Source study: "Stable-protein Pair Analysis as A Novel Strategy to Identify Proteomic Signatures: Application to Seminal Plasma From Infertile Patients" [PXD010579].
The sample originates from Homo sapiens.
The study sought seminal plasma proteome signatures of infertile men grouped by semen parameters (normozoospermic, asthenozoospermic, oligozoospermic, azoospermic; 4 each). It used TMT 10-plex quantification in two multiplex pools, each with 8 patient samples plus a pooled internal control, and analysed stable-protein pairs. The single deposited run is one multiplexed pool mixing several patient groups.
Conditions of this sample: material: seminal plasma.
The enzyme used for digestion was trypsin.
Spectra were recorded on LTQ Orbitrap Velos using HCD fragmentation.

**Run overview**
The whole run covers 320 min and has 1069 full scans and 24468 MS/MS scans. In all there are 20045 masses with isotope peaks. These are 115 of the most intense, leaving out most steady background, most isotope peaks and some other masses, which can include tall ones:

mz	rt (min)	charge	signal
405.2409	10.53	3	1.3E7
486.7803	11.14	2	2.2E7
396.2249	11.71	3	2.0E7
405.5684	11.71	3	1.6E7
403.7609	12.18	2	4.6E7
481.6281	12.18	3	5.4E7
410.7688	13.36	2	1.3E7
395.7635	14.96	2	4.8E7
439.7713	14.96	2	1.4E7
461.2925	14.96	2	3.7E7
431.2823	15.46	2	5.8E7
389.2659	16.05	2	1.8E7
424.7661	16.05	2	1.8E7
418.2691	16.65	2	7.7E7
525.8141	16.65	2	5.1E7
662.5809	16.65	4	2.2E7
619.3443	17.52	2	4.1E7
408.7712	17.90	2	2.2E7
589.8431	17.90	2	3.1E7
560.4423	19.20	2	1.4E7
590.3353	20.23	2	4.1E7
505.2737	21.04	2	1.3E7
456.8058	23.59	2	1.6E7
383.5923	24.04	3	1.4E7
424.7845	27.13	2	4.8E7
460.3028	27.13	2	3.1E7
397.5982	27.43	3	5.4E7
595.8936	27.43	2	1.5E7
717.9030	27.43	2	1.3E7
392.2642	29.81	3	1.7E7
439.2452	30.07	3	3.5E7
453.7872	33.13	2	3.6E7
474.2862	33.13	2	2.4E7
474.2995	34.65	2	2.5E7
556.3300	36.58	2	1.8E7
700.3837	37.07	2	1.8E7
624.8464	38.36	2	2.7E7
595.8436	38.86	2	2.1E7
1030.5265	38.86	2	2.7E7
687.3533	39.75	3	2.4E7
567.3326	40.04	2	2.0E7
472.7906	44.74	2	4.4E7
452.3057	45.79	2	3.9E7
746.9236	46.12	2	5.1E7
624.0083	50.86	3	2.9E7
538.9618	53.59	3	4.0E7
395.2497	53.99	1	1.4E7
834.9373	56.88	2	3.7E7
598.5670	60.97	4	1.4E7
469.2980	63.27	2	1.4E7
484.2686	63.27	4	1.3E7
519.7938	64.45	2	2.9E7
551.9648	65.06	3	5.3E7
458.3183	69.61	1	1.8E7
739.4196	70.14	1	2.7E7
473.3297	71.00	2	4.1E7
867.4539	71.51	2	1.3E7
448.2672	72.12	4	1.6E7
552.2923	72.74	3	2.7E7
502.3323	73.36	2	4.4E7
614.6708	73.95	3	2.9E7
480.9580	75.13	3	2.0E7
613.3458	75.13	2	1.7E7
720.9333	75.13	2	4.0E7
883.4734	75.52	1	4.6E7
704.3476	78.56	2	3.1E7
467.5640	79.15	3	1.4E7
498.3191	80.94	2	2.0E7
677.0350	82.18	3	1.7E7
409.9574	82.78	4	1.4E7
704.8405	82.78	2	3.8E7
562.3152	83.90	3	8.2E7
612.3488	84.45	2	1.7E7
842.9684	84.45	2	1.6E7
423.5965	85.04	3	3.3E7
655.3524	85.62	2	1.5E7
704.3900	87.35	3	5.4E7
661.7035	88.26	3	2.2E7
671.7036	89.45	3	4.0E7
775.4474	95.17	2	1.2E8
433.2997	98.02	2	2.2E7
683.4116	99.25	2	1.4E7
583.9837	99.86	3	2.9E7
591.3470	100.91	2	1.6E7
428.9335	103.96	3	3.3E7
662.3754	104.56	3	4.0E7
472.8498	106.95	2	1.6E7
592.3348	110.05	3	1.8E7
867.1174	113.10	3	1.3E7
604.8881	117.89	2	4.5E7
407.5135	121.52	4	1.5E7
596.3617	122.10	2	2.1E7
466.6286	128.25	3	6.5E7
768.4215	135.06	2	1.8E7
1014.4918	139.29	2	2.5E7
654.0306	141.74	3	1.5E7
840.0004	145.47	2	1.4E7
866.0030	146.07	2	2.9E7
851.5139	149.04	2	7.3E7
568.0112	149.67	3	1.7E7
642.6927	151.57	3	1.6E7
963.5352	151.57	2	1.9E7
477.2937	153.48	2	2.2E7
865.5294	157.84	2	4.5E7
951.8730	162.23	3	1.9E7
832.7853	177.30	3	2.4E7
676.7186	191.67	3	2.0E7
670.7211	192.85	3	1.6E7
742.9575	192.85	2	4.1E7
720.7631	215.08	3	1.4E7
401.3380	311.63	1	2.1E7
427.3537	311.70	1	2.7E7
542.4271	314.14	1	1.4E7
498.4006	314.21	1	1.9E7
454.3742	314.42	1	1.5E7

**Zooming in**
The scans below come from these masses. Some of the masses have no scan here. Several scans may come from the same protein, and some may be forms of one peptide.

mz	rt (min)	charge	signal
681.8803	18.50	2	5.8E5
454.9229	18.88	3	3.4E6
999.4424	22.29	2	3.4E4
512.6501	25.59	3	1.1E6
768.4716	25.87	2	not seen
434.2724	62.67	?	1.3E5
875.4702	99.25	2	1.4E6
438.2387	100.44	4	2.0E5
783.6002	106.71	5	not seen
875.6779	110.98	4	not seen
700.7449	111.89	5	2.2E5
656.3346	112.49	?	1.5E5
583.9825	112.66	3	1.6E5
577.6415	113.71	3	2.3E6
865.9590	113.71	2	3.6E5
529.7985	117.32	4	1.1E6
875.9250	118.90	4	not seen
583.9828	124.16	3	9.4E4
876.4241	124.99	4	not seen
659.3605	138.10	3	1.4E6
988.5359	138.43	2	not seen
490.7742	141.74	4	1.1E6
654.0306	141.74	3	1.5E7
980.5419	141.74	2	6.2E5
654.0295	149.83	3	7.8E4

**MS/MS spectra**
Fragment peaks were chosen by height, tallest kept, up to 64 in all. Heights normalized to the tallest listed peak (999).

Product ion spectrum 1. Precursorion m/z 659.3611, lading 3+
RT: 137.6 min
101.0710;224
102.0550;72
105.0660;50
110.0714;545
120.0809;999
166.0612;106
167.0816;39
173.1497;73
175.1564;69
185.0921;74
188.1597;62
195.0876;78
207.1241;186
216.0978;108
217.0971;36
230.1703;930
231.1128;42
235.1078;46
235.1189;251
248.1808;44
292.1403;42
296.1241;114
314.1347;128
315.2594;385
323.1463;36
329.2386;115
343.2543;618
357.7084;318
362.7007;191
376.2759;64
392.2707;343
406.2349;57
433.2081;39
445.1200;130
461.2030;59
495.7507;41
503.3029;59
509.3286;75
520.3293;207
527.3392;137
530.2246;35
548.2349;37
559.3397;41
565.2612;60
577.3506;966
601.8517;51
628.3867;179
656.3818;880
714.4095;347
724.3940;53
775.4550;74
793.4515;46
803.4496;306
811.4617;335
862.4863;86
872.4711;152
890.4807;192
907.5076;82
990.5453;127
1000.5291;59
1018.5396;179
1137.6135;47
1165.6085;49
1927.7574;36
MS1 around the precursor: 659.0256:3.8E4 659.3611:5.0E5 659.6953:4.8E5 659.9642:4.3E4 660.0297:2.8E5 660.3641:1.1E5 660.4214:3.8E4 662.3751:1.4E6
Assignments: no ion series assigned
Call: unidentified

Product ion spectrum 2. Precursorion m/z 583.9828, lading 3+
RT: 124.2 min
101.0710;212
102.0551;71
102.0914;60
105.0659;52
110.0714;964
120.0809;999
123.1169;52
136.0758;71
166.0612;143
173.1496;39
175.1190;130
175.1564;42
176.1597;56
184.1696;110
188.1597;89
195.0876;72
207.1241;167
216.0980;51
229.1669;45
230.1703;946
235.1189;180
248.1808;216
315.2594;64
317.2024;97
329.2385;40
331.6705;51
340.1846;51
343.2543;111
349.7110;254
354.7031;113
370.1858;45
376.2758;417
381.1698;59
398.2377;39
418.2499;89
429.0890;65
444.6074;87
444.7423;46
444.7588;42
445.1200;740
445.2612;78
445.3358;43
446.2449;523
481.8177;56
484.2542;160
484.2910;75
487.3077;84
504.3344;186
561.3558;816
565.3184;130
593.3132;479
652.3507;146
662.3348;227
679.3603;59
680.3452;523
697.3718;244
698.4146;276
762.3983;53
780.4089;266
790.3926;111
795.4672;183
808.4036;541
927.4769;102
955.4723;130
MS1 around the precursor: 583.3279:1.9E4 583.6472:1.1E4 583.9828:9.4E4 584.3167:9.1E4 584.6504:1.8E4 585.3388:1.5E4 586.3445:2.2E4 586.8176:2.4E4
Assignments: 376.2758 = y1 +K(tmt); 504.3344 = y2 +Q; 561.3558 = y3 +G; 698.4146 = y4 +H; 349.7110 = y4++; 795.4672 = y5 +P; 398.2377 = y5++; 317.2024 = b1 +(tmt)-S; 446.2449 = b2 +E; 593.3132 = b3 +F; 680.3452 = b4 +S; 808.4036 = b5 +Q; 955.4723 = b6 +F; 487.3077 = y2-NH3; 662.3348 = b4-H2O; 790.3926 = b5-H2O; 418.2499 = a2; 565.3184 = a3; 652.3507 = a4; 780.4089 = a5; 927.4769 = a6; 195.0876 = internal-HG; 207.1241 = internal-PH-CO; 216.0980 = internal-SQ; 235.1189 = internal-PH; 101.0710 = imm. Q; 102.0551 = imm. E; 110.0714 = imm. H; 120.0809 = imm. F; 230.1703 = tag ion
Call: (tmt)-SEFSQFPHGQK(tmt)
Confidence: 0.99

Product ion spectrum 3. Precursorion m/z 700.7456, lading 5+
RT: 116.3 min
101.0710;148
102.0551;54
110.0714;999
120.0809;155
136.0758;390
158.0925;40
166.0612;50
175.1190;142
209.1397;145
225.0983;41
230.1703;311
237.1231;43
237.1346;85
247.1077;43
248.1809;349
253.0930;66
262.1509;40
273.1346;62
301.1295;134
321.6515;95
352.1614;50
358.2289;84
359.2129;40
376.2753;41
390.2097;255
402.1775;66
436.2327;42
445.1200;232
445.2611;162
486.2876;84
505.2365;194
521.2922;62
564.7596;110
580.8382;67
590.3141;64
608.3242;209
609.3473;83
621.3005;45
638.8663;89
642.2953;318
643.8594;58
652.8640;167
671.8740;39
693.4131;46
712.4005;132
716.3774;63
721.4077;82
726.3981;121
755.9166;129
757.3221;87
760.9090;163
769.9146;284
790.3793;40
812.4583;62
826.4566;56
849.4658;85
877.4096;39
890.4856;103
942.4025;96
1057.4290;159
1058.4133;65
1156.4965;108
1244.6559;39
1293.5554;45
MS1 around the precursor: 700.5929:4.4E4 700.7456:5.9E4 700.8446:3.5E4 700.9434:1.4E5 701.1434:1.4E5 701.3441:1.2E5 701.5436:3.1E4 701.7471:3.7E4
Assignments: 175.1190 = y1 +R; 262.1509 = y2 +S; 390.2097 = y3 +Q; 505.2365 = y4 +D; 642.2953 = y5 +H; 321.6515 = y5++; 757.3221 = y6 +D; 942.4025 = y8 +AN; 1057.4290 = y9 +D; 1156.4965 = y10 +V; 1293.5554 = y11 +H; 358.2289 = b1 +(tmt)-Q; 486.2876 = b2 +Q; 716.3774 = b4 +TE; 580.8382 = b6++ +SK(tmt); 609.3473 = b7++ +G; 652.8640 = b8++ +S; 726.3981 = b9++ +F; 769.9146 = b10++ +S; 826.4566 = b11++ +I; 890.4856 = b12++ +Q; 158.0925 = y1-NH3; 643.8594 = b8-H2O++; 760.9090 = b10-H2O++; 209.1397 = internal-HV-CO; 225.0983 = internal-DH-CO; 237.1346 = internal-HV; 253.0930 = internal-DH; 273.1346 = internal-YH-CO; 301.1295 = internal-YH; 352.1614 = internal-HVD; 402.1775 = internal-TYH; 101.0710 = imm. Q; 102.0551 = imm. E; 110.0714 = imm. H; 120.0809 = imm. F; 136.0758 = imm. Y; 230.1703 = tag ion
Call: (tmt)-QQTESK(tmt)GSFSIQYTYHVDANDHDQSR
Confidence: 0.99

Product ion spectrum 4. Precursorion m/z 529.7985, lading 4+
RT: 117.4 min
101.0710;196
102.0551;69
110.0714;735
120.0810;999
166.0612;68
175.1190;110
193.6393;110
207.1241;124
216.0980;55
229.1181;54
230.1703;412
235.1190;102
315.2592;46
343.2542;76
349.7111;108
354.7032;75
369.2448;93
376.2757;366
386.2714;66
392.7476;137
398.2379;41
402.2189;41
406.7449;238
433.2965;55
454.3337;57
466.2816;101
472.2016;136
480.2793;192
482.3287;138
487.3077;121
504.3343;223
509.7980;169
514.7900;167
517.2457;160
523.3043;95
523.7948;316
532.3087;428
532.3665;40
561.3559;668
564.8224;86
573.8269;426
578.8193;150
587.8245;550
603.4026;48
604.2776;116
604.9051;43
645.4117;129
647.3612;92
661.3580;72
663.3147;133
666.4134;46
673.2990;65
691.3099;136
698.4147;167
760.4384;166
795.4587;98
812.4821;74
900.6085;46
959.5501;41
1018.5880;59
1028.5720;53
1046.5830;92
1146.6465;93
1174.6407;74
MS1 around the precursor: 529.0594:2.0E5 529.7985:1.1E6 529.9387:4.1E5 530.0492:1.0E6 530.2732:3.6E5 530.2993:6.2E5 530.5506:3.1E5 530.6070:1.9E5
Relative to scan 2, the neutral mass is about 366.24 Da heavier. Shared peaks include that scan's y1, y2, y3, y4, y4++ and y5++. Moved by the same mass: scan 2's b2 to 812.4821 (b5 here), b3 to 959.5501 (b6 here), b4 to 1046.5830 (b7 here), b5 to 1174.6407 (b8 here).
Assignments: 376.2757 = y1 +K(tmt); 504.3343 = y2 +Q; 561.3559 = y3 +G; 698.4147 = y4 +H; 349.7111 = y4++; 398.2379 = y5++ +P; 386.2714 = b1 +(tmt)-R; 193.6393 = b1++; 812.4821 = b5; 406.7449 = b5++; 959.5501 = b6 +F; 480.2793 = b6++; 1046.5830 = b7 +S; 523.7948 = b7++; 1174.6407 = b8 +Q; 587.8245 = b8++; 661.3580 = b9++ +F; 487.3077 = y2-NH3; 482.3287 = b2-NH3; 666.4134 = b4-NH3; 1028.5720 = b7-H2O; 514.7900 = b7-H2O++; 578.8193 = b8-H2O++; 1018.5880 = a7; 1146.6465 = a8; 207.1241 = internal-PH-CO; 216.0980 = internal-SQ; 235.1190 = internal-PH; 101.0710 = imm. Q; 102.0551 = imm. E; 110.0714 = imm. H; 120.0810 = imm. F; 230.1703 = tag ion
Call: (tmt)-RLPSEFSQFPHGQK(tmt)
Confidence: 0.99

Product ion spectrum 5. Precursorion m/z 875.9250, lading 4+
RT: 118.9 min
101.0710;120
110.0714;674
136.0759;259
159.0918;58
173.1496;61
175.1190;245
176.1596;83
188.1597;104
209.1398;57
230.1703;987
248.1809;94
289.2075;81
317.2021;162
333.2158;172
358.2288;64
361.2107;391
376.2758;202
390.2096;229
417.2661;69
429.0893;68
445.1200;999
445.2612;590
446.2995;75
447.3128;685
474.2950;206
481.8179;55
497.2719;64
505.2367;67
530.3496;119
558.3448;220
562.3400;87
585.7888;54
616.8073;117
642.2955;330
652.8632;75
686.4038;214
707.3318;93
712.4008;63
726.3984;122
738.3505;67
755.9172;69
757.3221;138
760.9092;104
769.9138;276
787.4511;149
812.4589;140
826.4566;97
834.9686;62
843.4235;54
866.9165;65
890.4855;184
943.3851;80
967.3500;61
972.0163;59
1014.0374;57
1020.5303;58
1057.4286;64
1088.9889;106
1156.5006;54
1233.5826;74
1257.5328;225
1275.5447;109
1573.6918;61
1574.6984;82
Assignments: 175.1190 = y1 +R; 390.2096 = y3 +QS; 505.2367 = y4 +D; 642.2955 = y5 +H; 757.3221 = y6 +D; 1057.4286 = y9 +DAN; 1156.5006 = y10 +V; 358.2288 = b1 +(tmt)-Q; 652.8632 = b8++; 726.3984 = b9++ +F; 769.9138 = b10++ +S; 826.4566 = b11++ +I; 890.4855 = b12++ +Q; 972.0163 = b13++ +Y; 1275.5447 = y11-H2O; 760.9092 = b10-H2O++; 1014.0374 = b14-NH3++; 101.0710 = imm. Q; 110.0714 = imm. H; 136.0759 = imm. Y; 230.1703 = tag ion
Call: (tmt)-QQTESK(tmt)GSFSIQYTYHVDANDHDQSR picked at isotope +1
Confidence: 0.65
Runners-up: (tmt)-QQTESK(tmt)GSFSIQYTYHVDAN(deam)DHDQSR, probability 0.10; another sequence or form, probability 0.25
A deamidated peptide is hard to tell from a heavier isotope of the unmodified one.

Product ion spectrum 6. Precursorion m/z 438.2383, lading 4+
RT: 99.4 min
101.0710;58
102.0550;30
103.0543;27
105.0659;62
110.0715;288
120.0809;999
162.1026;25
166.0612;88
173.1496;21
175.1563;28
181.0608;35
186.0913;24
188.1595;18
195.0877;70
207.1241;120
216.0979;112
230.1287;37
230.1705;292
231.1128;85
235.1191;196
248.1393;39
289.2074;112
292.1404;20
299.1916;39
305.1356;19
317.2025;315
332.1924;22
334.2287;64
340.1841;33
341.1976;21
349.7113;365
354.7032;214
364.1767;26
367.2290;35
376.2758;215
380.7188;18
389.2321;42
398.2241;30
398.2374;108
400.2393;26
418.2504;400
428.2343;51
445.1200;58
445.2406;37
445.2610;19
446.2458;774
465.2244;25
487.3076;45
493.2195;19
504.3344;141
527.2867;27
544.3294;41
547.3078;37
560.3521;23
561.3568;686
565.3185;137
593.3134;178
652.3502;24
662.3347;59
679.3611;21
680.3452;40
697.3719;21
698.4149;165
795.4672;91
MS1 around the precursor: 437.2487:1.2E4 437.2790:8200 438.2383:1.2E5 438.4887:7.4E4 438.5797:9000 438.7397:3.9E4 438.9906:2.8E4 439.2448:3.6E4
The same neutral mass as scan 2, in a different charge state, but 25 min earlier. The peaks in common include scan 2's b4, y1, y2, y3, y4, y4++, y5 and y5++.
Assignments: 376.2758 = y1 +K(tmt); 504.3344 = y2 +Q; 561.3568 = y3 +G; 698.4149 = y4 +H; 349.7113 = y4++; 795.4672 = y5 +P; 398.2374 = y5++; 317.2025 = b1 +(tmt)-S; 446.2458 = b2 +E; 593.3134 = b3 +F; 680.3452 = b4 +S; 487.3076 = y2-NH3; 544.3294 = y3-NH3; 341.1976 = y4-NH3++; 527.2867 = y7-NH3++; 428.2343 = b2-H2O; 662.3347 = b4-H2O; 289.2074 = a1; 418.2504 = a2; 565.3185 = a3; 652.3502 = a4; 195.0877 = internal-HG; 207.1241 = internal-PH-CO; 216.0979 = internal-SQ; 235.1191 = internal-PH; 292.1404 = internal-PHG; 101.0710 = imm. Q; 102.0550 = imm. E; 110.0715 = imm. H; 120.0809 = imm. F; 230.1705 = tag ion
Call: (tmt)-SEFSQFPHGQK(tmt)
Confidence: 0.99

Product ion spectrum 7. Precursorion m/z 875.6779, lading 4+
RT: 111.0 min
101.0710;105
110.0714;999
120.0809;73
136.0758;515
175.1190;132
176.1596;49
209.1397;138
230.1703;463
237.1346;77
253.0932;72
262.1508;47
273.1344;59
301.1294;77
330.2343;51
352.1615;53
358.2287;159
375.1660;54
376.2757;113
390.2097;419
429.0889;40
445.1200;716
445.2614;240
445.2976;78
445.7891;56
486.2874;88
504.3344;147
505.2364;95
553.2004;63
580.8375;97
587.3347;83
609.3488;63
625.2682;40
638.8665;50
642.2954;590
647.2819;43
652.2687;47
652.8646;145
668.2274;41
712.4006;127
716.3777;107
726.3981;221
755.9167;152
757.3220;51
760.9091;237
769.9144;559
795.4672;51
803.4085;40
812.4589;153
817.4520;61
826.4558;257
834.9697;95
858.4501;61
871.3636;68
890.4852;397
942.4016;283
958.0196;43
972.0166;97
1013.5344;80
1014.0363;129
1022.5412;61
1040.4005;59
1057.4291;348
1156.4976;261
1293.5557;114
Same neutral mass as scan 3, at another charge, but 5 min earlier. The peaks in common include scan 3's y3, y4, y5, y6, y8, y9, y10 and y11.
Assignments: 175.1190 = y1 +R; 262.1508 = y2 +S; 390.2097 = y3 +Q; 505.2364 = y4 +D; 642.2954 = y5 +H; 757.3220 = y6 +D; 871.3636 = y7 +N; 942.4016 = y8 +A; 1057.4291 = y9 +D; 1156.4976 = y10 +V; 1293.5557 = y11 +H; 647.2819 = y11++; 358.2287 = b1 +(tmt)-Q; 486.2874 = b2 +Q; 587.3347 = b3 +T; 716.3777 = b4 +E; 803.4085 = b5 +S; 580.8375 = b6++ +K(tmt); 609.3488 = b7++ +G; 652.8646 = b8++ +S; 726.3981 = b9++ +F; 769.9144 = b10++ +S; 826.4558 = b11++ +I; 890.4852 = b12++ +Q; 972.0166 = b13++ +Y; 1022.5412 = b14++ +T; 625.2682 = y5-NH3; 1040.4005 = y9-NH3; 760.9091 = b10-H2O++; 817.4520 = b11-H2O++; 1013.5344 = b14-H2O++; 1014.0363 = b14-NH3++; 330.2343 = a1; 209.1397 = internal-HV-CO; 237.1346 = internal-HV; 253.0932 = internal-DH; 273.1344 = internal-YH-CO; 301.1294 = internal-YH; 352.1615 = internal-HVD; 445.2976 = internal-SK(tmt); 101.0710 = imm. Q; 110.0714 = imm. H; 120.0809 = imm. F; 136.0758 = imm. Y; 230.1703 = tag ion
Call: (tmt)-QQTESK(tmt)GSFSIQYTYHVDANDHDQSR
Confidence: 0.99

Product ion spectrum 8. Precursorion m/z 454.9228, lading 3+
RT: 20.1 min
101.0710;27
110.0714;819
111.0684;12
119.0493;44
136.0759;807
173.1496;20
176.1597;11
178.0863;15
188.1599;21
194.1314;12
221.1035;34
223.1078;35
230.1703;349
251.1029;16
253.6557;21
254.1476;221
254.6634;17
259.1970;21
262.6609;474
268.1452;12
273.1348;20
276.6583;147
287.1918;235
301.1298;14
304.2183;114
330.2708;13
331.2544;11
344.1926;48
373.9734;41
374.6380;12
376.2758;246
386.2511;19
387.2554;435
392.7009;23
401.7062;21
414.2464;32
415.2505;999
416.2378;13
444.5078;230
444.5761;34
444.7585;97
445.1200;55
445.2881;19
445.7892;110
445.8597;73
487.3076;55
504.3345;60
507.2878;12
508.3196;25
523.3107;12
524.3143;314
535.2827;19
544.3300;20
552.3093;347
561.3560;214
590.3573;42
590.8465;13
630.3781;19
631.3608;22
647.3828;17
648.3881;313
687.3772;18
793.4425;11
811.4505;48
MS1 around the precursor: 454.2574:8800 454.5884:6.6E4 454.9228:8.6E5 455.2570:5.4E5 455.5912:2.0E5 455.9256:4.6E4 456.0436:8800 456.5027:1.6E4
Assignments: 376.2758 = y1 +K(tmt); 504.3345 = y2 +Q; 561.3560 = y3 +G; 648.3881 = y4 +S; 811.4505 = y5 +Y; 287.1918 = b1 +(tmt)-G; 415.2505 = b2 +Q; 552.3093 = b3 +H; 276.6583 = b3++; 401.7062 = b5++ +YS; 487.3076 = y2-NH3; 544.3300 = y3-NH3; 630.3781 = y4-H2O; 631.3608 = y4-NH3; 793.4425 = y5-H2O; 535.2827 = b3-NH3; 268.1452 = b3-NH3++; 392.7009 = b5-H2O++; 259.1970 = a1; 387.2554 = a2; 524.3143 = a3; 223.1078 = internal-YS-CO; 251.1029 = internal-YS; 273.1348 = internal-HY-CO; 301.1298 = internal-HY; 101.0710 = imm. Q; 110.0714 = imm. H; 136.0759 = imm. Y; 230.1703 = tag ion
Call: (tmt)-GQHYSGQK(tmt)
Confidence: 0.99

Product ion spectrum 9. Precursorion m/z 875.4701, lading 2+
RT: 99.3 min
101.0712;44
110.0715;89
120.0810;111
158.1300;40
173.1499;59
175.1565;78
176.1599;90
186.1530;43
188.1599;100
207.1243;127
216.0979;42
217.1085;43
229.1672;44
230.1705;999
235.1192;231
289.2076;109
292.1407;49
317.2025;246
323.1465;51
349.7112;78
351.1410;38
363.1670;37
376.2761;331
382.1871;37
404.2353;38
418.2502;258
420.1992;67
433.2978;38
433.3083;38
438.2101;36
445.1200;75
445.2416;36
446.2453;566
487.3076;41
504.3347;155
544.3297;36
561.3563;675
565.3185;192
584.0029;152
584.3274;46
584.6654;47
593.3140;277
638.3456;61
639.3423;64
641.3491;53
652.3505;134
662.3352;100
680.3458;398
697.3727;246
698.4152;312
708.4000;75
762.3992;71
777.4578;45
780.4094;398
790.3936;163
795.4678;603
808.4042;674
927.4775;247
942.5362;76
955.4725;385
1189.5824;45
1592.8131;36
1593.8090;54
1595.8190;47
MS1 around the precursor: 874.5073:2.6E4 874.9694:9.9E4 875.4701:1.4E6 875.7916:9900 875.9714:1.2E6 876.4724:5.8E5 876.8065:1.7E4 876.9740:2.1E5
The same neutral mass as scan 2, in a different charge state, but 25 min earlier. The peaks in common include that scan's b4, b5, b6, y1, y2, y3, y4 and y5.
Assignments: 376.2761 = y1 +K(tmt); 504.3347 = y2 +Q; 561.3563 = y3 +G; 698.4152 = y4 +H; 795.4678 = y5 +P; 942.5362 = y6 +F; 317.2025 = b1 +(tmt)-S; 446.2453 = b2 +E; 593.3140 = b3 +F; 680.3458 = b4 +S; 808.4042 = b5 +Q; 955.4725 = b6 +F; 1189.5824 = b8 +PH; 487.3076 = y2-NH3; 544.3297 = y3-NH3; 662.3352 = b4-H2O; 790.3936 = b5-H2O; 289.2076 = a1; 418.2502 = a2; 565.3185 = a3; 652.3505 = a4; 780.4094 = a5; 927.4775 = a6; 207.1243 = internal-PH-CO; 216.0979 = internal-SQ; 235.1192 = internal-PH; 292.1407 = internal-PHG; 323.1465 = internal-HGQ; 363.1670 = internal-FSQ; 382.1871 = internal-FPH; 420.1992 = internal-PHGQ; 101.0712 = imm. Q; 110.0715 = imm. H; 120.0810 = imm. F; 230.1705 = tag ion
Call: (tmt)-SEFSQFPHGQK(tmt)
Confidence: 0.99

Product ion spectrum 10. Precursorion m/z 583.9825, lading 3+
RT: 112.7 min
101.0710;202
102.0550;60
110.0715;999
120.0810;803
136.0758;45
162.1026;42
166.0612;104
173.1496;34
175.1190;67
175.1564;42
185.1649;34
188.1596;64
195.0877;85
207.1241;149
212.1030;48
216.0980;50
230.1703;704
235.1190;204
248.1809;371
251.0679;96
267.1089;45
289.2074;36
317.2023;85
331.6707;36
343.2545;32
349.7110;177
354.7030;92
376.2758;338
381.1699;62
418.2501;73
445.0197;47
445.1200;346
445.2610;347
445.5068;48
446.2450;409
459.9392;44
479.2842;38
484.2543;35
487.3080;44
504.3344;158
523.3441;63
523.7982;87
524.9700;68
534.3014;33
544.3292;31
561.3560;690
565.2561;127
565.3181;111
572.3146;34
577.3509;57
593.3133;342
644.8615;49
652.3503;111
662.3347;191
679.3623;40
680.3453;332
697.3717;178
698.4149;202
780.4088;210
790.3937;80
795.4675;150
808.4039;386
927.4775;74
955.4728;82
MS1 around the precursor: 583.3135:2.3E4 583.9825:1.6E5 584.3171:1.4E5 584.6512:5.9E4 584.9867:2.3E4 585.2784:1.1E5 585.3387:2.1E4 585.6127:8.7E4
The same neutral mass as scan 9, in a different charge state, but 13 min later. Recurring here: scan 9's b4, b5, b6, y1, y2, y3, y4 and y5.
Assignments: 376.2758 = y1 +K(tmt); 504.3344 = y2 +Q; 561.3560 = y3 +G; 698.4149 = y4 +H; 349.7110 = y4++; 795.4675 = y5 +P; 317.2023 = b1 +(tmt)-S; 446.2450 = b2 +E; 593.3133 = b3 +F; 680.3453 = b4 +S; 808.4039 = b5 +Q; 955.4728 = b6 +F; 487.3080 = y2-NH3; 544.3292 = y3-NH3; 662.3347 = b4-H2O; 790.3937 = b5-H2O; 289.2074 = a1; 418.2501 = a2; 565.3181 = a3; 652.3503 = a4; 780.4088 = a5; 927.4775 = a6; 195.0877 = internal-HG; 207.1241 = internal-PH-CO; 216.0980 = internal-SQ; 235.1190 = internal-PH; 101.0710 = imm. Q; 102.0550 = imm. E; 110.0715 = imm. H; 120.0810 = imm. F; 230.1703 = tag ion
Call: (tmt)-SEFSQFPHGQK(tmt)
Confidence: 0.99

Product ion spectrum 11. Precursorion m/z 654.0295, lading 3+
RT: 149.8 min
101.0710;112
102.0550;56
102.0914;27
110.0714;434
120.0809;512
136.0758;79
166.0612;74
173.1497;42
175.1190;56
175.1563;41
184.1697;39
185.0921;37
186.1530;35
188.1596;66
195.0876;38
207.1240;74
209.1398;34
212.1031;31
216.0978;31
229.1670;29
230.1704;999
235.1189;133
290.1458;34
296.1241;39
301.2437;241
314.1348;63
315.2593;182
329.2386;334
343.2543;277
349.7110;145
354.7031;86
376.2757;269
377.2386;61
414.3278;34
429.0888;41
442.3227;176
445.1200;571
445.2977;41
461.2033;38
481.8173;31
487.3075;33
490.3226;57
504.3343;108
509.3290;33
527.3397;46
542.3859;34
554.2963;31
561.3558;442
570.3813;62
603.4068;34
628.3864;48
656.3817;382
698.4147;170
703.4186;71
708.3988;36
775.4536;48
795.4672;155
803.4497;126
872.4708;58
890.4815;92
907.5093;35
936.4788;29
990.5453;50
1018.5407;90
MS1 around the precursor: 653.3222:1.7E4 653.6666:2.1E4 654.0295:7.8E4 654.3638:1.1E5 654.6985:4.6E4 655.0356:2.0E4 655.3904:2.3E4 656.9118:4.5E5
Against scan 4, this peptide measures about 156.10 Da lighter. Recurring here: that scan's y1, y2, y3, y4 and y4++. Shifted by that mass: scan 4's b5 to 656.3817 (b4 here), b6 to 803.4497 (b5 here), b7 to 890.4815 (b6 here), b8 to 1018.5407 (b7 here).
Assignments: 376.2757 = y1 +K(tmt); 504.3343 = y2 +Q; 561.3558 = y3 +G; 698.4147 = y4 +H; 349.7110 = y4++; 795.4672 = y5 +P; 343.2543 = b1 +(tmt)-L; 527.3397 = b3 +PS; 656.3817 = b4 +E; 803.4497 = b5 +F; 890.4815 = b6 +S; 1018.5407 = b7 +Q; 487.3075 = y2-NH3; 509.3290 = b3-H2O; 872.4708 = b6-H2O; 315.2593 = a1; 628.3864 = a4; 775.4536 = a5; 990.5453 = a7; 185.0921 = internal-PS; 195.0876 = internal-HG; 207.1240 = internal-PH-CO; 216.0978 = internal-SQ; 235.1189 = internal-PH; 296.1241 = internal-PSE-H2O; 314.1348 = internal-PSE; 461.2033 = internal-PSEF; 101.0710 = imm. Q; 102.0550 = imm. E; 110.0714 = imm. H; 120.0809 = imm. F; 230.1704 = tag ion
Call: (tmt)-LPSEFSQFPHGQK(tmt)
Confidence: 0.99

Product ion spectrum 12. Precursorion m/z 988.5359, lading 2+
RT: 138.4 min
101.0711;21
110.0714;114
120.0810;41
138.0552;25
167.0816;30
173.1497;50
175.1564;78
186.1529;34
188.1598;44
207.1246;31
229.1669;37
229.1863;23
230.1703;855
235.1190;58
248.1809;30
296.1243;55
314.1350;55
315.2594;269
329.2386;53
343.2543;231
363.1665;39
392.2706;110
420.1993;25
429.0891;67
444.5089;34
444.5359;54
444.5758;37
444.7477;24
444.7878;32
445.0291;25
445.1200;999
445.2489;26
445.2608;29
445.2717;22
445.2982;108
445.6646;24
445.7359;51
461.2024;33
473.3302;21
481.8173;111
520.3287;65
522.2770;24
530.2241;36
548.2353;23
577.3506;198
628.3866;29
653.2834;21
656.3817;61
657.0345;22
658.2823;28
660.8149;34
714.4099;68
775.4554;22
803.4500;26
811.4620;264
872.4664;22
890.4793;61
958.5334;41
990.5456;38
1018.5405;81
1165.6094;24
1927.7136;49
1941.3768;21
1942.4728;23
Assignments: no ion series assigned
Call: no reliable match

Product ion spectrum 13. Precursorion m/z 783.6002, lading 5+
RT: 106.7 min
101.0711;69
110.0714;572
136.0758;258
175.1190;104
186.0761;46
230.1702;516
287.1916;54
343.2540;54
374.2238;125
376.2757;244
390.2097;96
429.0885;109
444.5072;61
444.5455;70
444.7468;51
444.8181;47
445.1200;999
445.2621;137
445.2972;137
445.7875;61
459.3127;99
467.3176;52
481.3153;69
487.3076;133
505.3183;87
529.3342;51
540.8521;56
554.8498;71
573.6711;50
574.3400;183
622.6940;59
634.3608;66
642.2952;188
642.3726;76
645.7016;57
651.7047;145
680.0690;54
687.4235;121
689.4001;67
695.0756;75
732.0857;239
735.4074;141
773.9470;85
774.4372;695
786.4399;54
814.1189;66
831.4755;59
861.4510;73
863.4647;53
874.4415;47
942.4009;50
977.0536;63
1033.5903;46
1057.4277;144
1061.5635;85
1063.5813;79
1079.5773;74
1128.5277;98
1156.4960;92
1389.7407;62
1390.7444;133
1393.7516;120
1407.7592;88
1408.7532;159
Compared with scan 3, this peptide measures about 414.27 Da heavier. Recurring here: that scan's y1, y3, y5, y8, y9 and y10. Shifted by that mass, divided by the ion's charge: scan 3's b10++ to 977.0536 (b12++ here), b11++ to 1033.5903 (b13++ here).
Assignments: 175.1190 = y1 +R; 390.2097 = y3 +QS; 642.2952 = y5 +HD; 942.4009 = y8 +AND; 1057.4277 = y9 +D; 1156.4960 = y10 +V; 287.1916 = b1 +(tmt)-G; 573.6711 = b10+++; 622.6940 = b11+++ +F; 977.0536 = b12++ +S; 651.7047 = b12+++; 1033.5903 = b13++ +I; 689.4001 = b13+++; 732.0857 = b14+++ +Q; 786.4399 = b15+++ +Y; 574.3400 = internal-ESK(tmt); 101.0711 = imm. Q; 110.0714 = imm. H; 136.0758 = imm. Y; 230.1702 = tag ion
Call: (tmt)-GK(tmt)QQTESK(tmt)GSFSIQYTYHVDANDHDQSR
Confidence: 0.90

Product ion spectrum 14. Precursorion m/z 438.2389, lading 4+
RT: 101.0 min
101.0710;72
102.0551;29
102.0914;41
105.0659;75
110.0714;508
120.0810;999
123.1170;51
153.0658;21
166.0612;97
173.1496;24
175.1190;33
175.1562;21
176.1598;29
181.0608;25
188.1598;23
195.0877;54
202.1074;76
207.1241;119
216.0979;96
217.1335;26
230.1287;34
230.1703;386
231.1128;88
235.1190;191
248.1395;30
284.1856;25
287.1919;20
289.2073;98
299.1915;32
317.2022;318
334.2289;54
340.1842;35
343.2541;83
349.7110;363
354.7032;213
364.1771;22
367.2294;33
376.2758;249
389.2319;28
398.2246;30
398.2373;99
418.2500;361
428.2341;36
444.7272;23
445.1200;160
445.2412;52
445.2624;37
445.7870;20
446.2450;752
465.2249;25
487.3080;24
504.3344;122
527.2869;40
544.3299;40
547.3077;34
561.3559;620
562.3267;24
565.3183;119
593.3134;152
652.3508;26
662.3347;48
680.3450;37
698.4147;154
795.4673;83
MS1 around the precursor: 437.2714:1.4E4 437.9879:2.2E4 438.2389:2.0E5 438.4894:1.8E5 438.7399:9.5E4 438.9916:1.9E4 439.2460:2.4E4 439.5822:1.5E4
The same neutral mass as scan 2, in a different charge state, but 23 min earlier. The peaks in common include scan 2's b4, y1, y2, y3, y4, y4++, y5 and y5++.
Assignments: 376.2758 = y1 +K(tmt); 504.3344 = y2 +Q; 561.3559 = y3 +G; 698.4147 = y4 +H; 349.7110 = y4++; 795.4673 = y5 +P; 398.2373 = y5++; 317.2022 = b1 +(tmt)-S; 446.2450 = b2 +E; 593.3134 = b3 +F; 680.3450 = b4 +S; 487.3080 = y2-NH3; 544.3299 = y3-NH3; 527.2869 = y7-NH3++; 428.2341 = b2-H2O; 662.3347 = b4-H2O; 289.2073 = a1; 418.2500 = a2; 565.3183 = a3; 652.3508 = a4; 195.0877 = internal-HG; 207.1241 = internal-PH-CO; 216.0979 = internal-SQ; 235.1190 = internal-PH; 101.0710 = imm. Q; 102.0551 = imm. E; 110.0714 = imm. H; 120.0810 = imm. F; 230.1703 = tag ion
Call: (tmt)-SEFSQFPHGQK(tmt)
Confidence: 0.99

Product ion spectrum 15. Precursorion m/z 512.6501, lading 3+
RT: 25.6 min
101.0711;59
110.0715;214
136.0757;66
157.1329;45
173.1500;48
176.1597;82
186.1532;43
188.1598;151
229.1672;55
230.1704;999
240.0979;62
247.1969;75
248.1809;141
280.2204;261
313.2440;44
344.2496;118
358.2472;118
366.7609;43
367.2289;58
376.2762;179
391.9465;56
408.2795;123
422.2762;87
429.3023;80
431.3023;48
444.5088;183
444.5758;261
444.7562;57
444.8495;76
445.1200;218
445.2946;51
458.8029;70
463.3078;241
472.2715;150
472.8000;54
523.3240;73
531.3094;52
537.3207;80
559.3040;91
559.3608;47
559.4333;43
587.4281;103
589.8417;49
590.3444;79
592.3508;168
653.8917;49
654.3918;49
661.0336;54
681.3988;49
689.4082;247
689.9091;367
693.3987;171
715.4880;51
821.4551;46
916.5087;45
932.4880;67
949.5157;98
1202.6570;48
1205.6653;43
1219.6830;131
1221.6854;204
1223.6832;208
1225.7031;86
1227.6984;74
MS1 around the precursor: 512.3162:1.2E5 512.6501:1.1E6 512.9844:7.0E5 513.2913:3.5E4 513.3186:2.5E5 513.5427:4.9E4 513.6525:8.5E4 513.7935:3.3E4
Assignments: 376.2762 = y1 +K(tmt); 463.3078 = y2 +S; 592.3508 = y3 +E; 693.3987 = y4 +T; 821.4551 = y5 +Q; 949.5157 = y6 +Q; 587.4281 = b1 +(tmt)-K(tmt); 715.4880 = b2 +Q; 358.2472 = b2++; 422.2762 = b3++ +Q; 472.8000 = b4++ +T; 537.3207 = b5++ +E; 445.2946 = y2-H2O; 932.4880 = y6-NH3; 559.4333 = a1; 101.0711 = imm. Q; 230.1704 = tag ion
Call: (tmt)-K(tmt)QQTESK(tmt)
Confidence: 0.99

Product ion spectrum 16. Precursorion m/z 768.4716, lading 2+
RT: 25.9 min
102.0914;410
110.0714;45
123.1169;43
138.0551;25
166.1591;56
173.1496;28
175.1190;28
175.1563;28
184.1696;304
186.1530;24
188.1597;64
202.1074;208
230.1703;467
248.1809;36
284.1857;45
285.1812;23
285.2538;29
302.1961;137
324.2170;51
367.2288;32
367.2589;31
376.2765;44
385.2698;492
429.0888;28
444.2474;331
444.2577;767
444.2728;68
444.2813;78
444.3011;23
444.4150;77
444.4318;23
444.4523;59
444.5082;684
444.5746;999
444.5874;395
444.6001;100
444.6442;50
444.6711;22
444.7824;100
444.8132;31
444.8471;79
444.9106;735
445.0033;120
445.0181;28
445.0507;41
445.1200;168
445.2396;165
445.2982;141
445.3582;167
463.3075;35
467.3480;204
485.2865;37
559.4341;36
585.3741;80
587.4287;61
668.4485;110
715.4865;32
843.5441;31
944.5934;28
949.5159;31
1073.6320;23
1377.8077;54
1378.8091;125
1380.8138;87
Same neutral mass as scan 15, at another charge and at about the same time. The peaks in common include that scan's b1, b2, y1, y2 and y6.
Assignments: 376.2765 = y1 +K(tmt); 463.3075 = y2 +S; 949.5159 = y6; 587.4287 = b1 +(tmt)-K(tmt); 715.4865 = b2 +Q; 843.5441 = b3 +Q; 944.5934 = b4 +T; 1073.6320 = b5 +E; 445.2982 = y2-H2O; 559.4341 = a1; 230.1703 = tag ion
Call: (tmt)-K(tmt)QQTESK(tmt)
Confidence: 0.70
Runners-up: another sequence or form, probability 0.30

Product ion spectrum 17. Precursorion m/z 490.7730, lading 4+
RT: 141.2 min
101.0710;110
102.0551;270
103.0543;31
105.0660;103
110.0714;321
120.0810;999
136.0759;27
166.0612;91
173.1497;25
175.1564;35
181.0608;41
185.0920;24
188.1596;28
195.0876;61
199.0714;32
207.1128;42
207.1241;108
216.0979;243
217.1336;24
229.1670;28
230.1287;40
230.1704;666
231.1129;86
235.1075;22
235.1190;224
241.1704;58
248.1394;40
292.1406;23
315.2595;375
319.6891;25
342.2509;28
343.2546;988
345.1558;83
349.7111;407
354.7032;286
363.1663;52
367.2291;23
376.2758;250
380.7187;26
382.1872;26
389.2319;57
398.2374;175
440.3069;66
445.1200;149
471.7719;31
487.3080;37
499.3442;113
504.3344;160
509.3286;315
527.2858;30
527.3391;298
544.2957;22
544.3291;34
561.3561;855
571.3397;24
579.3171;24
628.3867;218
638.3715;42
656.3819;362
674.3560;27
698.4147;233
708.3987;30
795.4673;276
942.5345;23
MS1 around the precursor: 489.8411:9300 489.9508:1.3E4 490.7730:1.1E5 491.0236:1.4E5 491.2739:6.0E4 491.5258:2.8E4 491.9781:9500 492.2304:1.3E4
The same neutral mass as scan 11, in a different charge state, but 9 min earlier. Recurring here: scan 11's b3, b4, y1, y2, y3, y4, y4++ and y5.
Assignments: 376.2758 = y1 +K(tmt); 504.3344 = y2 +Q; 561.3561 = y3 +G; 698.4147 = y4 +H; 349.7111 = y4++; 795.4673 = y5 +P; 398.2374 = y5++; 942.5345 = y6 +F; 471.7719 = y6++; 579.3171 = y8++ +SQ; 343.2546 = b1 +(tmt)-L; 440.3069 = b2 +P; 527.3391 = b3 +S; 656.3819 = b4 +E; 487.3080 = y2-NH3; 544.3291 = y3-NH3; 527.2858 = y7-NH3++; 509.3286 = b3-H2O; 638.3715 = b4-H2O; 315.2595 = a1; 499.3442 = a3; 628.3867 = a4; 185.0920 = internal-PS; 195.0876 = internal-HG; 207.1128 = internal-FS-CO; 207.1241 = internal-PH-CO; 216.0979 = internal-SQ; 235.1075 = internal-FS; 235.1190 = internal-PH; 292.1406 = internal-PHG; 345.1558 = internal-FSQ-H2O; 363.1663 = internal-FSQ; 382.1872 = internal-FPH; 101.0710 = imm. Q; 102.0551 = imm. E; 110.0714 = imm. H; 120.0810 = imm. F; 230.1704 = tag ion
Call: (tmt)-LPSEFSQFPHGQK(tmt)
Confidence: 0.99

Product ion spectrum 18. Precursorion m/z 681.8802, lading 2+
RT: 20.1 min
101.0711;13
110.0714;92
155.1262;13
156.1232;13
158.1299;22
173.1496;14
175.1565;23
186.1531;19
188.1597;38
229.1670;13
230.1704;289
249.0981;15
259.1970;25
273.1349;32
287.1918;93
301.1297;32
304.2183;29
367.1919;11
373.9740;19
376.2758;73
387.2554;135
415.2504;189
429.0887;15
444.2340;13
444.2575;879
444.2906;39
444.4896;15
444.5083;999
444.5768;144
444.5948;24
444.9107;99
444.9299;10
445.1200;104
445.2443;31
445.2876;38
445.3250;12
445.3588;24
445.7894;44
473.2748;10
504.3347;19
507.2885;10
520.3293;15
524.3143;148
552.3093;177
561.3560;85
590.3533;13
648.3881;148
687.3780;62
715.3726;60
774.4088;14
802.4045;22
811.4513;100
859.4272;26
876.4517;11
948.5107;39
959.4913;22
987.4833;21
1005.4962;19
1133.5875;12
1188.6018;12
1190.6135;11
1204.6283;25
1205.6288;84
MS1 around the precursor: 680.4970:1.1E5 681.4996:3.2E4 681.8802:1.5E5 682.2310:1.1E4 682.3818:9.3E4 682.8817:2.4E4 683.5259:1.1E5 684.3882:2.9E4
Same neutral mass as scan 8, in a different charge state and at about the same time. Shared peaks include that scan's b1, b2, b3, y1, y2, y3, y4 and y5.
Assignments: 376.2758 = y1 +K(tmt); 504.3347 = y2 +Q; 561.3560 = y3 +G; 648.3881 = y4 +S; 811.4513 = y5 +Y; 948.5107 = y6 +H; 287.1918 = b1 +(tmt)-G; 415.2504 = b2 +Q; 552.3093 = b3 +H; 715.3726 = b4 +Y; 802.4045 = b5 +S; 859.4272 = b6 +G; 987.4833 = b7 +Q; 259.1970 = a1; 387.2554 = a2; 524.3143 = a3; 687.3780 = a4; 774.4088 = a5; 959.4913 = a7; 101.0711 = imm. Q; 110.0714 = imm. H; 230.1704 = tag ion
Call: (tmt)-GQHYSGQK(tmt)
Confidence: 0.99

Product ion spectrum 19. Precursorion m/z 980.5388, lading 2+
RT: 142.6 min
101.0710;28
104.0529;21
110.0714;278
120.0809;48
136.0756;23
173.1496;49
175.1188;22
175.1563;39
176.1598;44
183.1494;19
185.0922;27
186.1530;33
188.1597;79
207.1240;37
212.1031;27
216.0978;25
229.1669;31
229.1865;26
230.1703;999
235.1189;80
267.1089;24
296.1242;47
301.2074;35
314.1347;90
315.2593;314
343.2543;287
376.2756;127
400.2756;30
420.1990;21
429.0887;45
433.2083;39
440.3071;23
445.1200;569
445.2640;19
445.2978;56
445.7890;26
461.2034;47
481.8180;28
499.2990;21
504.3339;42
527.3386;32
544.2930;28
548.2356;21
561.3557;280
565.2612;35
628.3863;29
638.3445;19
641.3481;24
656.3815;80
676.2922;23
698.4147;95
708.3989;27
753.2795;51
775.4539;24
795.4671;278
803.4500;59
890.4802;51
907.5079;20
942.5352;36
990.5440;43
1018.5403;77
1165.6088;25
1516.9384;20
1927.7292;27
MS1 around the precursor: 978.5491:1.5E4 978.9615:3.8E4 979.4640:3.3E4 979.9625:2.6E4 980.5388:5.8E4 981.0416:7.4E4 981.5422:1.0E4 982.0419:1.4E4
Same neutral mass as scan 17, at another charge. The peaks in common include that scan's b3, b4, y1, y2, y3, y4, y5 and y6.
Assignments: 376.2756 = y1 +K(tmt); 504.3339 = y2 +Q; 561.3557 = y3 +G; 698.4147 = y4 +H; 795.4671 = y5 +P; 942.5352 = y6 +F; 343.2543 = b1 +(tmt)-L; 440.3071 = b2 +P; 527.3386 = b3 +S; 656.3815 = b4 +E; 803.4500 = b5 +F; 890.4802 = b6 +S; 1018.5403 = b7 +Q; 1165.6088 = b8 +F; 315.2593 = a1; 628.3863 = a4; 775.4539 = a5; 990.5440 = a7; 185.0922 = internal-PS; 207.1240 = internal-PH-CO; 216.0978 = internal-SQ; 235.1189 = internal-PH; 296.1242 = internal-PSE-H2O; 314.1347 = internal-PSE; 420.1990 = internal-PHGQ; 461.2034 = internal-PSEF; 548.2356 = internal-PSEFS; 676.2922 = internal-PSEFSQ; 101.0710 = imm. Q; 110.0714 = imm. H; 120.0809 = imm. F; 230.1703 = tag ion
Call: (tmt)-LPSEFSQFPHGQK(tmt)
Confidence: 0.99

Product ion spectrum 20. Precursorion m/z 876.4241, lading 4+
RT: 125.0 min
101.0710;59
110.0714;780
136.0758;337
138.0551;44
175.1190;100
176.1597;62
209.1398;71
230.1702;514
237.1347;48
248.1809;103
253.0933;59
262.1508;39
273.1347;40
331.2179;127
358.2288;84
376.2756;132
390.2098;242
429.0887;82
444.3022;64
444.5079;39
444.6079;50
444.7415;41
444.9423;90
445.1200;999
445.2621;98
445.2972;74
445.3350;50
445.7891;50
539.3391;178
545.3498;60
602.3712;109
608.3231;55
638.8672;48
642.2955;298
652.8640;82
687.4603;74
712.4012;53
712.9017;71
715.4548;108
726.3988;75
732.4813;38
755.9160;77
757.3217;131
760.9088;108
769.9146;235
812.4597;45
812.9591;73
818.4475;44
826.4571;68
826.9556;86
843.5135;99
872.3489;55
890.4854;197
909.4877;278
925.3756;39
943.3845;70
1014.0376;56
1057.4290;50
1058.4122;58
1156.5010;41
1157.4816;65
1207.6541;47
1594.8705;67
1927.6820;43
Assignments: 175.1190 = y1 +R; 262.1508 = y2 +S; 390.2098 = y3 +Q; 642.2955 = y5 +HD; 757.3217 = y6 +D; 872.3489 = y7 +N(deam); 943.3845 = y8 +A; 1058.4122 = y9 +D; 1157.4816 = y10 +V; 358.2288 = b1 +(tmt)-Q; 652.8640 = b8++; 726.3988 = b9++ +F; 769.9146 = b10++ +S; 826.4571 = b11++ +I; 890.4854 = b12++ +Q; 760.9088 = b10-H2O++; 209.1398 = internal-HV-CO; 237.1347 = internal-HV; 253.0933 = internal-DH; 445.2972 = internal-SK(tmt); 101.0710 = imm. Q; 110.0714 = imm. H; 136.0758 = imm. Y; 230.1702 = tag ion; 826.9556 = b11++ iso1
Call: (tmt)-QQTESK(tmt)GSFSIQYTYHVDAN(deam)DHDQSR picked at isotope +2
Confidence: 0.90

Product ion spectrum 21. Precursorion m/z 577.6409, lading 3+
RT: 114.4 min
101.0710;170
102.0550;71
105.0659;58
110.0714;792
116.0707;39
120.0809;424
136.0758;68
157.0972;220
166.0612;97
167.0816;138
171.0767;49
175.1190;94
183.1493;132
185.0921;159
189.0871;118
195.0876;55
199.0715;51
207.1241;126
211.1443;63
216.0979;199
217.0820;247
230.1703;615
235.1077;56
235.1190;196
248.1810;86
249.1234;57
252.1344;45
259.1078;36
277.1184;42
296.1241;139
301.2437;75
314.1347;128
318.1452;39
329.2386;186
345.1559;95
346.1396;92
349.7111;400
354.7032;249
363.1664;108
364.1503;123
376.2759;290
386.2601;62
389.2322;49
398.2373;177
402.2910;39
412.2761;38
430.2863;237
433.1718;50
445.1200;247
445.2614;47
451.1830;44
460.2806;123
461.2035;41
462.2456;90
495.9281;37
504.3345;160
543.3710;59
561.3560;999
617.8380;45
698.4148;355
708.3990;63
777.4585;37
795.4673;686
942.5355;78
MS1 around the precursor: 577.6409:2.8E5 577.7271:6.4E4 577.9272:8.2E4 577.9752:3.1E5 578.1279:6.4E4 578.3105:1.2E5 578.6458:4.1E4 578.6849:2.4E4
Relative to scan 17, the neutral mass is about 229.16 Da lighter. The peaks in common include scan 17's y1, y2, y3, y4, y4++, y5, y5++ and y6. Shifted by that mass: scan 17's b2 to 211.1443.
Assignments: 376.2759 = y1 +K(tmt); 504.3345 = y2 +Q; 561.3560 = y3 +G; 698.4148 = y4 +H; 349.7111 = y4++; 795.4673 = y5 +P; 398.2373 = y5++; 942.5355 = y6 +F; 211.1443 = b2 +LP; 183.1493 = a2; 157.0972 = internal-PS-CO; 167.0816 = internal-PS-H2O; 185.0921 = internal-PS; 189.0871 = internal-SE-CO; 195.0876 = internal-HG; 199.0715 = internal-SE-H2O; 207.1241 = internal-PH-CO; 216.0979 = internal-SQ; 217.0820 = internal-SE; 235.1077 = internal-FS; 235.1190 = internal-PH; 249.1234 = internal-EF-CO; 259.1078 = internal-EF-H2O; 277.1184 = internal-EF; 296.1241 = internal-PSE-H2O; 314.1347 = internal-PSE; 345.1559 = internal-FSQ-H2O; 346.1396 = internal-SEF-H2O; 363.1664 = internal-FSQ; 364.1503 = internal-SEF; 451.1830 = internal-SEFS; 461.2035 = internal-PSEF; 101.0710 = imm. Q; 102.0550 = imm. E; 110.0714 = imm. H; 120.0809 = imm. F; 230.1703 = tag ion
Call: LPSEFSQFPHGQK(tmt)
Confidence: 0.99

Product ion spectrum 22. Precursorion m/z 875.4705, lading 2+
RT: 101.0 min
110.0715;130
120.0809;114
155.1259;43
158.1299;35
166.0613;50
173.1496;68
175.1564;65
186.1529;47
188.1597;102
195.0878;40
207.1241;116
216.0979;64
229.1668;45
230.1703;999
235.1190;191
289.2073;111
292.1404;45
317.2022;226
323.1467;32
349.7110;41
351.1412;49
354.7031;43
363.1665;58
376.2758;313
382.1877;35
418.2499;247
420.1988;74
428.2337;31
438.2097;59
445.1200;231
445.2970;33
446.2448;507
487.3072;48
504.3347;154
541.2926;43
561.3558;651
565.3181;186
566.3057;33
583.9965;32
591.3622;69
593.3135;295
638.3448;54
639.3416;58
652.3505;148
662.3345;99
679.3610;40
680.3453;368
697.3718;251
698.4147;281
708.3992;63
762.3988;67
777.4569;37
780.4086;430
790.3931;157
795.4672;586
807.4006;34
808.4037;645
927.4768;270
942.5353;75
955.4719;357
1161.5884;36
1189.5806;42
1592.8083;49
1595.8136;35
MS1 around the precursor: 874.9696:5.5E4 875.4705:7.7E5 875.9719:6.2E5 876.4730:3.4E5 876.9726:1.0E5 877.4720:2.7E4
The same neutral mass as scan 14, in a different charge state and at about the same time. Recurring here: scan 14's b2, b3, b4, y1, y2, y3, y4 and y5.
Assignments: 376.2758 = y1 +K(tmt); 504.3347 = y2 +Q; 561.3558 = y3 +G; 698.4147 = y4 +H; 795.4672 = y5 +P; 942.5353 = y6 +F; 317.2022 = b1 +(tmt)-S; 446.2448 = b2 +E; 593.3135 = b3 +F; 680.3453 = b4 +S; 808.4037 = b5 +Q; 955.4719 = b6 +F; 1189.5806 = b8 +PH; 487.3072 = y2-NH3; 428.2337 = b2-H2O; 662.3345 = b4-H2O; 790.3931 = b5-H2O; 289.2073 = a1; 418.2499 = a2; 565.3181 = a3; 652.3505 = a4; 780.4086 = a5; 927.4768 = a6; 1161.5884 = a8; 195.0878 = internal-HG; 207.1241 = internal-PH-CO; 216.0979 = internal-SQ; 235.1190 = internal-PH; 292.1404 = internal-PHG; 323.1467 = internal-HGQ; 363.1665 = internal-FSQ; 382.1877 = internal-FPH; 420.1988 = internal-PHGQ; 110.0715 = imm. H; 120.0809 = imm. F; 230.1703 = tag ion
Call: (tmt)-SEFSQFPHGQK(tmt)
Confidence: 0.99

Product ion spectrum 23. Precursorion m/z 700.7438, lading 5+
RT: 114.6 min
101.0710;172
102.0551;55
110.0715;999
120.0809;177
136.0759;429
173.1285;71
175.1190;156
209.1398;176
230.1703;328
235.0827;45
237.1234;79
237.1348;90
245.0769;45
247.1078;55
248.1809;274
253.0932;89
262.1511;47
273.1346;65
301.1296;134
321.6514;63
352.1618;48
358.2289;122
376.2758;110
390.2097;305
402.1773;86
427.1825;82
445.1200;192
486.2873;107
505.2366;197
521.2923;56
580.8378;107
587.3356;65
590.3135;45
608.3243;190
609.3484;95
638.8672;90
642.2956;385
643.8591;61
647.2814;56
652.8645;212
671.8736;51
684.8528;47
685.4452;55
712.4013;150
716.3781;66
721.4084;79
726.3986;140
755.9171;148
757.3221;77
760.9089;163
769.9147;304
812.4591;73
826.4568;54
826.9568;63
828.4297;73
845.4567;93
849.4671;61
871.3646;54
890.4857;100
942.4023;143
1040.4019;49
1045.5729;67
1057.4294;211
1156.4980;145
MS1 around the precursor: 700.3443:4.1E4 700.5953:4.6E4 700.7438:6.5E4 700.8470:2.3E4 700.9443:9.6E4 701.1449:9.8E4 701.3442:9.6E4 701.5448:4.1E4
Same neutral mass as scan 7, at another charge, but 4 min later. Shared peaks include scan 7's y4, y5, y6, y7, y8, y9, y10 and y11++.
Assignments: 175.1190 = y1 +R; 262.1511 = y2 +S; 390.2097 = y3 +Q; 505.2366 = y4 +D; 642.2956 = y5 +H; 321.6514 = y5++; 757.3221 = y6 +D; 871.3646 = y7 +N; 942.4023 = y8 +A; 1057.4294 = y9 +D; 1156.4980 = y10 +V; 647.2814 = y11++ +H; 358.2289 = b1 +(tmt)-Q; 486.2873 = b2 +Q; 587.3356 = b3 +T; 716.3781 = b4 +E; 580.8378 = b6++ +SK(tmt); 609.3484 = b7++ +G; 652.8645 = b8++ +S; 726.3986 = b9++ +F; 769.9147 = b10++ +S; 826.4568 = b11++ +I; 890.4857 = b12++ +Q; 427.1825 = y7-H2O++; 1040.4019 = y9-NH3; 643.8591 = b8-H2O++; 760.9089 = b10-H2O++; 209.1398 = internal-HV-CO; 237.1348 = internal-HV; 253.0932 = internal-DH; 273.1346 = internal-YH-CO; 301.1296 = internal-YH; 352.1618 = internal-HVD; 402.1773 = internal-TYH; 101.0710 = imm. Q; 102.0551 = imm. E; 110.0715 = imm. H; 120.0809 = imm. F; 136.0759 = imm. Y; 230.1703 = tag ion; 826.9568 = b11++ iso1
Call: (tmt)-QQTESK(tmt)GSFSIQYTYHVDANDHDQSR
Confidence: 0.99

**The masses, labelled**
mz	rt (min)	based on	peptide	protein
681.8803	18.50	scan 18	(tmt)-GQHYSGQK(tmt)	SEMG1
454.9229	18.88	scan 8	(tmt)-GQHYSGQK(tmt)	SEMG1
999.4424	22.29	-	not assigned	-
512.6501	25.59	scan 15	(tmt)-K(tmt)QQTESK(tmt)	SEMG1
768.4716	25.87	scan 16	(tmt)-K(tmt)QQTESK(tmt) (uncertain)	SEMG1, if the peptide is right
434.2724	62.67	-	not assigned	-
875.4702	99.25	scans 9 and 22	(tmt)-SEFSQFPHGQK(tmt)	SEMG1
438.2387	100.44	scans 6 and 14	(tmt)-SEFSQFPHGQK(tmt)	SEMG1
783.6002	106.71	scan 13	(tmt)-GK(tmt)QQTESK(tmt)GSFSIQYTYHVDANDHDQSR	SEMG1
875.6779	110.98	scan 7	(tmt)-QQTESK(tmt)GSFSIQYTYHVDANDHDQSR	SEMG1
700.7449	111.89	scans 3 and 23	(tmt)-QQTESK(tmt)GSFSIQYTYHVDANDHDQSR	SEMG1
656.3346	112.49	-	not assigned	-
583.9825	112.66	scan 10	(tmt)-SEFSQFPHGQK(tmt)	SEMG1
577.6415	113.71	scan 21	LPSEFSQFPHGQK(tmt)	SEMG1
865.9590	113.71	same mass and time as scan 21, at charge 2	LPSEFSQFPHGQK(tmt)	SEMG1
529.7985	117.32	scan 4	(tmt)-RLPSEFSQFPHGQK(tmt)	SEMG1
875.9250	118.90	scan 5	(tmt)-QQTESK(tmt)GSFSIQYTYHVDANDHDQSR picked at isotope +1 (uncertain)	SEMG1, if the peptide is right
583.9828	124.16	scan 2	(tmt)-SEFSQFPHGQK(tmt)	SEMG1
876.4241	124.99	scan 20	(tmt)-QQTESK(tmt)GSFSIQYTYHVDAN(deam)DHDQSR picked at isotope +2	SEMG1
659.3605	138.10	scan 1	not assigned	-
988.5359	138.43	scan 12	not assigned	-
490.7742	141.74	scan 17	(tmt)-LPSEFSQFPHGQK(tmt)	SEMG1
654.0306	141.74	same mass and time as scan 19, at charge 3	(tmt)-LPSEFSQFPHGQK(tmt)	SEMG1
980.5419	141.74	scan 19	(tmt)-LPSEFSQFPHGQK(tmt)	SEMG1
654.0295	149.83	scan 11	(tmt)-LPSEFSQFPHGQK(tmt)	SEMG1

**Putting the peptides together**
- Scans 2, 3, 4, 6, 7, 8, 9, 10, 11, 13, 14, 15, 17, 18, 19, 20, 21, 22 and 23: 7 peptides of Semenogelin-1 (SEMG1, P04279). These scans cover residues 31-80 of its 462 residues. Scans 5 and 16 may belong here too.